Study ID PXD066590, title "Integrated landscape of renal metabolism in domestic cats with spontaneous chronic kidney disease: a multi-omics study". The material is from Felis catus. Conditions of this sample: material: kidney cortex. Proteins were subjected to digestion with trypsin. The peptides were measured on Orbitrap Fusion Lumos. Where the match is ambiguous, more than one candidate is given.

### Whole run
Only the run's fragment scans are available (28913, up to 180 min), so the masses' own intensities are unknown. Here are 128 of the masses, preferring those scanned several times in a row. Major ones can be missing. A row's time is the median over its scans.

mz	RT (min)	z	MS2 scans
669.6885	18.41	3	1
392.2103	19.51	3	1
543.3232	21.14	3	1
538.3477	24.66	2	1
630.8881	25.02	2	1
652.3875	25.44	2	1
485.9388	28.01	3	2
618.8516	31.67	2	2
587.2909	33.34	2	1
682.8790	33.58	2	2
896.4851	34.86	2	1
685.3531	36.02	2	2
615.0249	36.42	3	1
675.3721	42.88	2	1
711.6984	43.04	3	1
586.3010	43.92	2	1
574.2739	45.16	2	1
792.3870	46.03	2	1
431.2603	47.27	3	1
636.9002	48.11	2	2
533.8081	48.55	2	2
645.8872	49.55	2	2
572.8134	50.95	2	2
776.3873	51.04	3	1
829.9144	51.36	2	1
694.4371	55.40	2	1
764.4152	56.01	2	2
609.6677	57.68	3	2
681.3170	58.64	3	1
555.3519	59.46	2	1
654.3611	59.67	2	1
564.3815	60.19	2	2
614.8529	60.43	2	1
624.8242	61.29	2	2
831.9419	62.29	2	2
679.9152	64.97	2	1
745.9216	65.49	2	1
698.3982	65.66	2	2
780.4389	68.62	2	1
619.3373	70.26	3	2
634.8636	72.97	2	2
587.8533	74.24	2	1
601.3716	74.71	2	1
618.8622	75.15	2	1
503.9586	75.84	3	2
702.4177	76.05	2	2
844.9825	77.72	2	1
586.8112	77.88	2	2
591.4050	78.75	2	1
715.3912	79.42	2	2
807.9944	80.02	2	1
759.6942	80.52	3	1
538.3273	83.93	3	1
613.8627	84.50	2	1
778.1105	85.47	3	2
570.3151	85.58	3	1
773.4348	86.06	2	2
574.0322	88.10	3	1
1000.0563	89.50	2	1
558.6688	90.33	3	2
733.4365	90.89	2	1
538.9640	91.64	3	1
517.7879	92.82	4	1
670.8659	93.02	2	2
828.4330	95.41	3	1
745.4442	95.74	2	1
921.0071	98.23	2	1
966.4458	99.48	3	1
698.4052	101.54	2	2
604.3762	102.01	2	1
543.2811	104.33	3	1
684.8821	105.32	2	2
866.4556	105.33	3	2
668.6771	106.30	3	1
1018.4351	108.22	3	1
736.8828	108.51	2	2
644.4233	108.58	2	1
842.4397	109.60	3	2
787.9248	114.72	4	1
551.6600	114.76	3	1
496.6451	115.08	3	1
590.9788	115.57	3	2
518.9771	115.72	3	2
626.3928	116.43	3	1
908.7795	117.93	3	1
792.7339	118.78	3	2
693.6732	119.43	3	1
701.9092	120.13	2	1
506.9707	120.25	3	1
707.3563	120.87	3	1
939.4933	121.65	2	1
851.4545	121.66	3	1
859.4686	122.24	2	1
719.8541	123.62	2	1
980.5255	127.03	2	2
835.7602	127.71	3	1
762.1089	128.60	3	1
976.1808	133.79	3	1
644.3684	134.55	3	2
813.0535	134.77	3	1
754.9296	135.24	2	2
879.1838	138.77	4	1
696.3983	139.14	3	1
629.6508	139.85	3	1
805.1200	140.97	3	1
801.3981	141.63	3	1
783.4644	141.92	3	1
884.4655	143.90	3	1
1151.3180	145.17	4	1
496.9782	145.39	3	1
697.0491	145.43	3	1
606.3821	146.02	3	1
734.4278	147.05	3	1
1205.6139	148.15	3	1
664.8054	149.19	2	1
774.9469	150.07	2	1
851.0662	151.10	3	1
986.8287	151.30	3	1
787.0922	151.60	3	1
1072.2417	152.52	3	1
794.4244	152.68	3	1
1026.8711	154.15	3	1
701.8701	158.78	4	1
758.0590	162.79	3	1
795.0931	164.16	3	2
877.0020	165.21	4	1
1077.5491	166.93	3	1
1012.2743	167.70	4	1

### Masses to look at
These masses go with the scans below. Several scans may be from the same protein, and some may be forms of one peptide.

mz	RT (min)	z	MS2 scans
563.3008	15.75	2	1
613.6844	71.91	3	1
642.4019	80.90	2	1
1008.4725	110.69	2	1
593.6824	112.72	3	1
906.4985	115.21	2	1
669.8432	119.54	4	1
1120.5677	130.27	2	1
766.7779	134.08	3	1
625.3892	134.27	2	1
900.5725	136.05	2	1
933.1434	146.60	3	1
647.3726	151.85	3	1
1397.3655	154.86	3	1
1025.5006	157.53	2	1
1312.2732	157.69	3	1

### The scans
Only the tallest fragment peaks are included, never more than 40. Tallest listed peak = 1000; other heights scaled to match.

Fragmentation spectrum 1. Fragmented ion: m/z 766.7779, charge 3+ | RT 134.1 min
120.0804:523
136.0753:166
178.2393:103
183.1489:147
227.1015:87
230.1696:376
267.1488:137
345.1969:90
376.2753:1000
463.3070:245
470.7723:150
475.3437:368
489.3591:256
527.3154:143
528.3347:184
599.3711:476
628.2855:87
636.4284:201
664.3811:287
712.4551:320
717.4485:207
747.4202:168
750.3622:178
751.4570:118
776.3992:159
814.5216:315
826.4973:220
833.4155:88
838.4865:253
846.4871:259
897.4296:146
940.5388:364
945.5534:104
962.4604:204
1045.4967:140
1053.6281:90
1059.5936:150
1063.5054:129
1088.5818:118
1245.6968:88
Peptide candidates:
* [TMT6plex]-ALNALNNLSVNVENQVK[TMT6plex] (confidence 99%)
Ions assigned:
376.2753  y1
599.3711  b4
230.1696  tag ion
475.3437  y2
940.5388  b7
712.4551  b5
846.4871  y5
826.4973  b6
717.4485  y4
528.3347  b3
1059.5936  y7
945.5534  y6
1053.6281  b8
1245.6968  y9

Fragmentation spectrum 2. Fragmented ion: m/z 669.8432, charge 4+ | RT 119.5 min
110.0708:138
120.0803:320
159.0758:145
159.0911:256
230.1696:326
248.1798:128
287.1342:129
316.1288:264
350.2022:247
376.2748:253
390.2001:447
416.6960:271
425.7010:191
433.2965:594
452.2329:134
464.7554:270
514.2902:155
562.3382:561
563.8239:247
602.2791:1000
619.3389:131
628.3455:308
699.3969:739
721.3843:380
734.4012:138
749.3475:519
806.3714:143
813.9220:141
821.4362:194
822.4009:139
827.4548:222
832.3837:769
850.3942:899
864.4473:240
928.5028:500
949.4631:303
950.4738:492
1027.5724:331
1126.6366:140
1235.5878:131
Peptide candidates:
* [TMT6plex]-C[Carbamidomethyl]PDFTVTGQWEVVTQHEGK[TMT6plex] (confidence 99%)
Ions assigned:
602.2791  b3
850.3942  b5
832.3837  b5-H2O
699.3969  y4
433.2965  y2
562.3382  y3
749.3475  b4
928.5028  y6
390.2001  b1
721.3843  y10++
1027.5724  y7
230.1696  tag ion
120.0803  immonium F
628.3455  y9++
949.4631  b6
464.7554  y6++
316.1288  internal WE
159.0911  immonium W
376.2748  y1
350.2022  y4++
563.8239  y8++
864.4473  y13++
827.4548  y5
514.2902  y7++
159.0758  internal TG
813.9220  y12++
1126.6366  y8
822.4009  a5
110.0708  immonium H
1235.5878  b9
619.3389  y9-H2O++
287.1342  internal TGQ

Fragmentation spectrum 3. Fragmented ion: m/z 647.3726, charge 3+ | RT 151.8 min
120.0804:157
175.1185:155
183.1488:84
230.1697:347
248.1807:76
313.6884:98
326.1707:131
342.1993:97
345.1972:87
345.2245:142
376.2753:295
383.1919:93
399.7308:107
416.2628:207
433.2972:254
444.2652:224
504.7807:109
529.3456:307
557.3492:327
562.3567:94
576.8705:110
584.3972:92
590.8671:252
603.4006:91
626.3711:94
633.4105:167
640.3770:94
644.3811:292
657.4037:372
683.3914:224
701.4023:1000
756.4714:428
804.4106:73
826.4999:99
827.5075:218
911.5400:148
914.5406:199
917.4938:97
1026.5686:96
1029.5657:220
Peptide candidates:
* [TMT6plex]-DVLSGPLDSAVQLAGLR (confidence 99%)
Ions assigned:
701.4023  b5
756.4714  y7
657.4037  y6
230.1697  tag ion
557.3492  b3
529.3456  y5
644.3811  b4
444.2652  b2
683.3914  b5-H2O
1029.5657  y10
827.5075  y8
416.2628  y4
914.5406  y9
175.1185  y1
911.5400  b7
345.2245  y3
326.1707  internal PLD
1026.5686  b8
626.3711  b4-H2O
640.3770  y6-NH3
383.1919  internal GPLD
345.1972  b1

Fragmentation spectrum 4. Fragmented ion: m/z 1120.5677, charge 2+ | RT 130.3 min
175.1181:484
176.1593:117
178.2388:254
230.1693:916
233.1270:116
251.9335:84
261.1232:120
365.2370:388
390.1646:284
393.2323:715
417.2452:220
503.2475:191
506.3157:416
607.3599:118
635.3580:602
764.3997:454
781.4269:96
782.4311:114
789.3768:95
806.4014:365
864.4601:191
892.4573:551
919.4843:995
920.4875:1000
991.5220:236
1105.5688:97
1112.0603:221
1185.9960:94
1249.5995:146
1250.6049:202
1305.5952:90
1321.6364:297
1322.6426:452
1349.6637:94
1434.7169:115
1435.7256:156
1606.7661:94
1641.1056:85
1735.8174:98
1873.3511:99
Peptide candidates:
* [TMT6plex]-YLEEQVNTDLPYEIER (confidence 99%)
Ions assigned:
920.4875  y7 isotope
919.4843  y7
230.1693  tag ion
393.2323  b1
635.3580  b3
892.4573  b5
175.1181  y1
764.3997  b4
1322.6426  b9 isotope
506.3157  b2
365.2370  a1
806.4014  y6
1321.6364  b9
390.1646  internal PYE
991.5220  b6
417.2452  y3
1250.6049  y10 isotope
503.2475  internal LPYE
864.4601  a5
1435.7256  b10 isotope
1249.5995  y10
261.1232  internal PY
607.3599  a3
233.1270  internal PY-CO
1434.7169  b10
1105.5688  b7
789.3768  y6-NH3

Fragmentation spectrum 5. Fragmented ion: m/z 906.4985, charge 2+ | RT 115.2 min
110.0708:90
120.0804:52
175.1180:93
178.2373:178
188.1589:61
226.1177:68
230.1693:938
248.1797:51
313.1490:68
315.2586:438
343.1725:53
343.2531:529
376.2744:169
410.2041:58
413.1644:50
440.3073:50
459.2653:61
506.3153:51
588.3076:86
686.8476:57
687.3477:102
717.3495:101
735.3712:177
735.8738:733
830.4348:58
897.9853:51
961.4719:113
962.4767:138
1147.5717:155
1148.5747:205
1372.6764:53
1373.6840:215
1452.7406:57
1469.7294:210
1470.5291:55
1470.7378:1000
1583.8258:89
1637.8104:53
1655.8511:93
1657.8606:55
Peptide candidates:
* [TMT6plex]-LPPQSVMIEEVNAR (confidence 99%)
Ions assigned:
230.1693  tag ion
343.2531  b1
315.2586  a1
1469.7294  y13
1148.5747  y10 isotope
735.3712  y13++
1147.5717  y10
961.4719  y8
717.3495  y6
175.1180  y1
588.3076  y5
313.1490  internal PQS
459.2653  y4
830.4348  y7
410.2041  internal PPQS
686.8476  y12++
343.1725  y3-NH3
1372.6764  y12
897.9853  prec-NH3++
440.3073  b2

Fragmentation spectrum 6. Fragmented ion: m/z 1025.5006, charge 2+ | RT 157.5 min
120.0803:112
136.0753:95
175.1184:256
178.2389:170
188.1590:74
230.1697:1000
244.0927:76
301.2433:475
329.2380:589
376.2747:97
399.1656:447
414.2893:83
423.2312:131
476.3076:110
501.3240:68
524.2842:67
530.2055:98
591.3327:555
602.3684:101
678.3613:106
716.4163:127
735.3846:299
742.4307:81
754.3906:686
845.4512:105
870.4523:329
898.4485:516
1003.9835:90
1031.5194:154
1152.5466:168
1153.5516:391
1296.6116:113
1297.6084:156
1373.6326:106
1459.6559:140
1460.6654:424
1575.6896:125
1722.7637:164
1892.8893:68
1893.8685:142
Peptide candidates:
* [TMT6plex]-VFDSGYPWDMVFTTR (confidence 99%)
Ions assigned:
230.1697  tag ion
754.3906  y6
329.2380  b1
591.3327  b3
898.4485  b6
301.2433  a1
399.1656  internal PWD
870.4523  a6
735.3846  b5
175.1184  y1
1152.5466  y9
1297.6084  y10-H2O
1459.6559  y12
1296.6116  b9
120.0803  immonium F
476.3076  b2
678.3613  b4
530.2055  internal PWDM
136.0753  immonium Y
524.2842  y4

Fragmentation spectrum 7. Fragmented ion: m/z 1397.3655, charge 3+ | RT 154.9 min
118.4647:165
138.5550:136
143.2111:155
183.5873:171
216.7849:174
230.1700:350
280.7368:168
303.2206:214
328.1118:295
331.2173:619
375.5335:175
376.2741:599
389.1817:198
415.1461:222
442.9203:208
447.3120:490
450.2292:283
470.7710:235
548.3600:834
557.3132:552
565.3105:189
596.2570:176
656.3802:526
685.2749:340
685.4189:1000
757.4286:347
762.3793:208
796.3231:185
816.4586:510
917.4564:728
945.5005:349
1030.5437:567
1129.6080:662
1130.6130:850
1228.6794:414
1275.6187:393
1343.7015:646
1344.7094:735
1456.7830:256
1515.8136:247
Peptide candidates:
* [TMT6plex]-TPEVTC[Carbamidomethyl]LVVDLGPDDSNVQITWFVDNTEMHTAK[TMT6plex] (confidence 99%)
Ions assigned:
685.4189  y4
1130.6130  b8 isotope
548.3600  y3
1344.7094  b10 isotope
917.4564  b6
1129.6080  b8
1343.7015  b10
331.2173  b1
376.2741  y1
1030.5437  b7
557.3132  b3
656.3802  b4
816.4586  y5
447.3120  y2
1228.6794  b9
1275.6187  y9
230.1700  tag ion
945.5005  y6
757.4286  b5
328.1118  internal PDD
1456.7830  b11
415.1461  internal PDDS
303.2206  a1

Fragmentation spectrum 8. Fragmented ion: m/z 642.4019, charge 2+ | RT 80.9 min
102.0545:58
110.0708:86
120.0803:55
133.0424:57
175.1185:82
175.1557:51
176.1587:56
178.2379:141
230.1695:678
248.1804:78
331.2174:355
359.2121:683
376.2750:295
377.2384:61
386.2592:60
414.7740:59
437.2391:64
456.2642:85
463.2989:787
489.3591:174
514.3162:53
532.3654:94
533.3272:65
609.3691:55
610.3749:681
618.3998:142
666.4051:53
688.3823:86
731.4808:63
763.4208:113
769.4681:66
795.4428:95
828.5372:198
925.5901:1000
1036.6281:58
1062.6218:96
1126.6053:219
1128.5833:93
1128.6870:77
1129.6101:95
Peptide candidates:
* [TMT6plex]-EPPLELK[TMT6plex] (confidence 99%)
Ions assigned:
925.5901  y6
463.2989  y6++
359.2121  b1
230.1695  tag ion
331.2174  a1
376.2750  y1
828.5372  y5
489.3591  y2
618.3998  y3
795.4428  b5
456.2642  b2
437.2391  internal PPLE
731.4808  y4
414.7740  y5++
102.0545  immonium E
666.4051  b4

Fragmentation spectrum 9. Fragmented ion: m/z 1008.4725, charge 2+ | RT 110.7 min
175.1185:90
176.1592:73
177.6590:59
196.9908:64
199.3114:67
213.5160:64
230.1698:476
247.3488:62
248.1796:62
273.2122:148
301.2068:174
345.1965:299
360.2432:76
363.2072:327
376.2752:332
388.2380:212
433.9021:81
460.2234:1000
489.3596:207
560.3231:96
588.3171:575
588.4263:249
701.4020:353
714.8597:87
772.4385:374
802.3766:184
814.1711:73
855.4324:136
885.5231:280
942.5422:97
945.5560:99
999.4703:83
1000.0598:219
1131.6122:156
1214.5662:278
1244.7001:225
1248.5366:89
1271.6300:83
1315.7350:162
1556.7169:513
Peptide candidates:
* [TMT6plex]-DN[Deamidated]GGLDTEESYPYLGR (confidence 75%)
* another sequence or form (confidence 25%)
Ions assigned:
460.2234  b2
588.3171  y5-NH3
1556.7169  y14
230.1698  tag ion
345.1965  b1
1214.5662  y10
802.3766  b6
855.4324  y7
175.1185  y1
1248.5366  b10
999.4703  prec-H2O++

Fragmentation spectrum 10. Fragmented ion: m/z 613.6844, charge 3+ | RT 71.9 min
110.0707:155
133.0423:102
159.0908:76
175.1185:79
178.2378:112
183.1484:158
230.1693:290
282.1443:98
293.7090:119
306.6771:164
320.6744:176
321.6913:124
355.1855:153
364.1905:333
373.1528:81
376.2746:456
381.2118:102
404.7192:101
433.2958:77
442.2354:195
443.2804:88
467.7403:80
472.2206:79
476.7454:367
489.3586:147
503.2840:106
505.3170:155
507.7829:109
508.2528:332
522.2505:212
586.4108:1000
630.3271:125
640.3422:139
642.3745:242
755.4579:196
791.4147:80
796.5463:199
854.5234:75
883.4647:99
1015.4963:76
Peptide candidates:
* [TMT6plex]-C[Carbamidomethyl]LHSVGC[Carbamidomethyl]PLPLK[TMT6plex] (confidence 99%)
Ions assigned:
586.4108  y3
376.2746  y1
364.1905  b4++
230.1693  tag ion
522.2505  b7++
796.5463  y5
442.2354  b6++
320.6744  b3++
110.0707  immonium H
355.1855  b4-H2O++
489.3586  y2
640.3422  b3
293.7090  y3++
503.2840  b2
133.0423  immonium C(cam)
404.7192  b5-H2O++
883.4647  b6

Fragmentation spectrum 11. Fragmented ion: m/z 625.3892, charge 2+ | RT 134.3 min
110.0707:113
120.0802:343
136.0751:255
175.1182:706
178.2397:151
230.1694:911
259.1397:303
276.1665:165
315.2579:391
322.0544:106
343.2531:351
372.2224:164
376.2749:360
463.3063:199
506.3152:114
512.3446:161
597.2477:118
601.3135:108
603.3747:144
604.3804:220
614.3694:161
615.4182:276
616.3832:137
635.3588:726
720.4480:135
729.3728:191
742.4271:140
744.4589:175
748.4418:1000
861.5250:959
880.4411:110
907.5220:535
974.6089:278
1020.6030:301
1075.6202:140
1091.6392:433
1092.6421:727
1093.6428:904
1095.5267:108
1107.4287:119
Peptide candidates:
* [TMT6plex]-LYELIITR (confidence 99%)
Ions assigned:
748.4418  b4
861.5250  b5
230.1694  tag ion
635.3588  b3
175.1182  y1
907.5220  y7
315.2579  a1
343.2531  b1
259.1397  y2-NH3
974.6089  b6
615.4182  y5
136.0751  immonium Y
744.4589  y6
276.1665  y2
372.2224  y3-NH3
616.3832  prec-H2O++
720.4480  a4
506.3152  b2

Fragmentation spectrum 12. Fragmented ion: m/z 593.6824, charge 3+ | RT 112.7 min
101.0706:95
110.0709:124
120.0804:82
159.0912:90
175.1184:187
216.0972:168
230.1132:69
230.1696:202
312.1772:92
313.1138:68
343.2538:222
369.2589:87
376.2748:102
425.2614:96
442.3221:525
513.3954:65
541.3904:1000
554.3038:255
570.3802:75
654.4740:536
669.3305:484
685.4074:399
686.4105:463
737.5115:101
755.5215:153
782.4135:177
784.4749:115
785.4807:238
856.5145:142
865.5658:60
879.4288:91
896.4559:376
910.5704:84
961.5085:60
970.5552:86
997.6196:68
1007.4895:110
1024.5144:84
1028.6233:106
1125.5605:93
Peptide candidates:
* [TMT6plex]-LVVITQNIDELHR (confidence 99%)
Ions assigned:
541.3904  b3
654.4740  b4
442.3221  b2
669.3305  y5
896.4559  y7
554.3038  y4
343.2538  b1
230.1696  tag ion
175.1184  y1
782.4135  y6
755.5215  b5
110.0709  immonium H
1007.4895  y8-NH3
737.5115  b5-H2O
425.2614  y3
101.0706  immonium Q
1125.5605  y9
312.1772  y2
879.4288  y7-NH3
1024.5144  y8
230.1132  internal TQ
997.6196  b7
513.3954  a3
865.5658  b6-H2O

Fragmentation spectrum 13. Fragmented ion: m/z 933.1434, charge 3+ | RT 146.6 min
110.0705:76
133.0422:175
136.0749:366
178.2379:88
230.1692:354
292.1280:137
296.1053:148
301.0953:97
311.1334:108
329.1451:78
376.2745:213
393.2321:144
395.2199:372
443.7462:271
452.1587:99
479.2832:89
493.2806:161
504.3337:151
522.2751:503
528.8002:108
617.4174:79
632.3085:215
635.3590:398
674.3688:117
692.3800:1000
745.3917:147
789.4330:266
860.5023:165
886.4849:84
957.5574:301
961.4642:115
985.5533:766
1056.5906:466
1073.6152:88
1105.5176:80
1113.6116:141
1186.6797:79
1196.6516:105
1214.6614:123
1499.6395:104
Peptide candidates:
* [TMT6plex]-SAEDLTDGSYDDILNVDQLQK[TMT6plex] (confidence 99%)
Ions assigned:
1056.5906  y7-NH3
136.0749  immonium Y
230.1692  tag ion
632.3085  b4
376.2745  y1
860.5023  y5
504.3337  y2
745.3917  b5
961.4642  b7
528.8002  y7-NH3++
1073.6152  y7
1105.5176  b9
617.4174  y3
329.1451  internal NVD

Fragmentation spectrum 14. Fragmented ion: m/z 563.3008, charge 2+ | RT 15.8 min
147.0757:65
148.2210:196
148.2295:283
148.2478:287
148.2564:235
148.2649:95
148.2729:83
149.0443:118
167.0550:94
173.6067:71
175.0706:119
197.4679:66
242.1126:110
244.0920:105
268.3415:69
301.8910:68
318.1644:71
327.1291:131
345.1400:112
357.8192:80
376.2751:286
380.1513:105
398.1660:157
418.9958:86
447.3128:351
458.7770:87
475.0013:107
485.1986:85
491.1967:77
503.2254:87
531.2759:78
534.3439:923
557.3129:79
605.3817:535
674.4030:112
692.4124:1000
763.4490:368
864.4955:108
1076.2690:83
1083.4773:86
Peptide candidates: unknown

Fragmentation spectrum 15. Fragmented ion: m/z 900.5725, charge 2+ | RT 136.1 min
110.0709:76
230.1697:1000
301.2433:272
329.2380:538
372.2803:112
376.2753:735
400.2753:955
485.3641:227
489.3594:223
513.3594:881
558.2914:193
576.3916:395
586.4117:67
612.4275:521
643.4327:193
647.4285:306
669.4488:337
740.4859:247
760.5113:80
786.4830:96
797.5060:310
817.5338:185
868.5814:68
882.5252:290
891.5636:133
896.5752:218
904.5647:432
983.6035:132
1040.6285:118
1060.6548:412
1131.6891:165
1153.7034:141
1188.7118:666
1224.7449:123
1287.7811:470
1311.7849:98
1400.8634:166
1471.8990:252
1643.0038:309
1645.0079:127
Peptide candidates:
* [TMT6plex]-VAIVGAGVSGLASIK[TMT6plex] (confidence 99%)
Ions assigned:
230.1697  tag ion
400.2753  b2
513.3594  b3
376.2753  y1
1188.7118  y11
329.2380  b1
612.4275  b4
1287.7811  y12
904.5647  y7
1060.6548  y9
576.3916  y3
669.4488  b5
797.5060  b7
647.4285  y4
301.2433  a1
1471.8990  y14
740.4859  b6
485.3641  a3
489.3594  y2
896.5752  b8
817.5338  y6
1400.8634  y13
1131.6891  y10
1153.7034  b11
891.5636  prec-H2O++
983.6035  b9
1224.7449  b12
1040.6285  b10
372.2803  a2
1311.7849  b13
760.5113  y5
868.5814  a8

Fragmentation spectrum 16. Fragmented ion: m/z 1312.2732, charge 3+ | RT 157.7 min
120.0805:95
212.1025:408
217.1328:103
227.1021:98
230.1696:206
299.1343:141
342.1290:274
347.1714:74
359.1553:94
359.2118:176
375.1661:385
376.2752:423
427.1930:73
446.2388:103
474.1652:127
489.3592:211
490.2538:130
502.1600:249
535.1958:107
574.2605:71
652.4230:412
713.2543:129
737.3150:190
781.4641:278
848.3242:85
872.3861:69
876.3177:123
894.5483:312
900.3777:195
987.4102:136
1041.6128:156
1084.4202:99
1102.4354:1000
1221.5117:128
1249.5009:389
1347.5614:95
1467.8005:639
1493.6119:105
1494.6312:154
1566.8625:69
Peptide candidates:
* [TMT6plex]-EMSC[Carbamidomethyl]YSDFPFPEDC[Carbamidomethyl]PNYVPNSQFLEYLK[TMT6plex] (confidence 99%)
Ions assigned:
1102.4354  b7
1467.8005  y10
376.2752  y1
652.4230  y3
212.1025  internal PN
1249.5009  b8
375.1661  internal PNY
894.5483  y5
781.4641  y4
342.1290  internal PED
502.1600  internal PEDC[Carbamidomethyl]
489.3592  y2
230.1696  tag ion
900.3777  b5
737.3150  b4
359.2118  b1
1041.6128  y6
299.1343  internal PNS
987.4102  b6
490.2538  b2
713.2543  internal PEDC[Carbamidomethyl]PN
1221.5117  a8
535.1958  internal C[Carbamidomethyl]PNY
1493.6119  b10
1084.4202  b7-H2O
227.1021  internal PE
120.0805  immonium F
427.1930  internal PNSQ
574.2605  internal PNSQF
872.3861  a5
1566.8625  y11

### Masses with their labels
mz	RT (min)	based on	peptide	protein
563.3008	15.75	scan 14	not assigned	-
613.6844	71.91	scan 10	[TMT6plex]-C[Carbamidomethyl]LHSVGC[Carbamidomethyl]PLPLK[TMT6plex]	PCK1
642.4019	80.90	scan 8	[TMT6plex]-EPPLELK[TMT6plex]	ARPC2
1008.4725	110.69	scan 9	[TMT6plex]-DN[Deamidated]GGLDTEESYPYLGR (uncertain)	Cathepsin L1 (A0ABI7WP54), if the peptide is right
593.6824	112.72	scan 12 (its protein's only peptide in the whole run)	[TMT6plex]-LVVITQNIDELHR	SIRT5 (rests on one peptide)
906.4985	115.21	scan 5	[TMT6plex]-LPPQSVMIEEVNAR	FMO1
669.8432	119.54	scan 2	[TMT6plex]-C[Carbamidomethyl]PDFTVTGQWEVVTQHEGK[TMT6plex]	FMO1
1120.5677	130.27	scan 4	[TMT6plex]-YLEEQVNTDLPYEIER	PCK1
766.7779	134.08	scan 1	[TMT6plex]-ALNALNNLSVNVENQVK[TMT6plex]	LYPLA2
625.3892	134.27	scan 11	[TMT6plex]-LYELIITR	IARS1
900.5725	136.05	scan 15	[TMT6plex]-VAIVGAGVSGLASIK[TMT6plex]	FMO1
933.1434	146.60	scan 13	[TMT6plex]-SAEDLTDGSYDDILNVDQLQK[TMT6plex]	LYPLA2
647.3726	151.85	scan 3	[TMT6plex]-DVLSGPLDSAVQLAGLR	LYPLA2
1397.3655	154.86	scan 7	[TMT6plex]-TPEVTC[Carbamidomethyl]LVVDLGPDDSNVQITWFVDNTEMHTAK[TMT6plex]	IgG constant region (A0A291NHE9)
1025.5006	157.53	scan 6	[TMT6plex]-VFDSGYPWDMVFTTR	FMO1
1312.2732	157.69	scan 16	[TMT6plex]-EMSC[Carbamidomethyl]YSDFPFPEDC[Carbamidomethyl]PNYVPNSQFLEYLK[TMT6plex]	FMO1

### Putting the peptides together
- Scans 1, 3 and 13: 3 peptides of Armadillo repeat-containing domain-containing protein (LYPLA2, A0ABI7XXY3). These scans cover residues 45-65, 123-139 and 150-166 of its 350 residues.
- Scans 2, 5, 6, 15 and 16: 5 peptides of Dimethylaniline monooxygenase [N-oxide-forming] (FMO1, A0ABI7WAA9). These scans cover residues 5-19, 65-92, 116-134, 224-238 and 399-412 of its 532 residues.
- Scans 4 and 10: 2 peptides of Phosphoenolpyruvate carboxykinase, cytosolic [GTP] (PCK1, A0ABI7WKA3). These scans cover residues 192-203 and 595-610 of its 622 residues.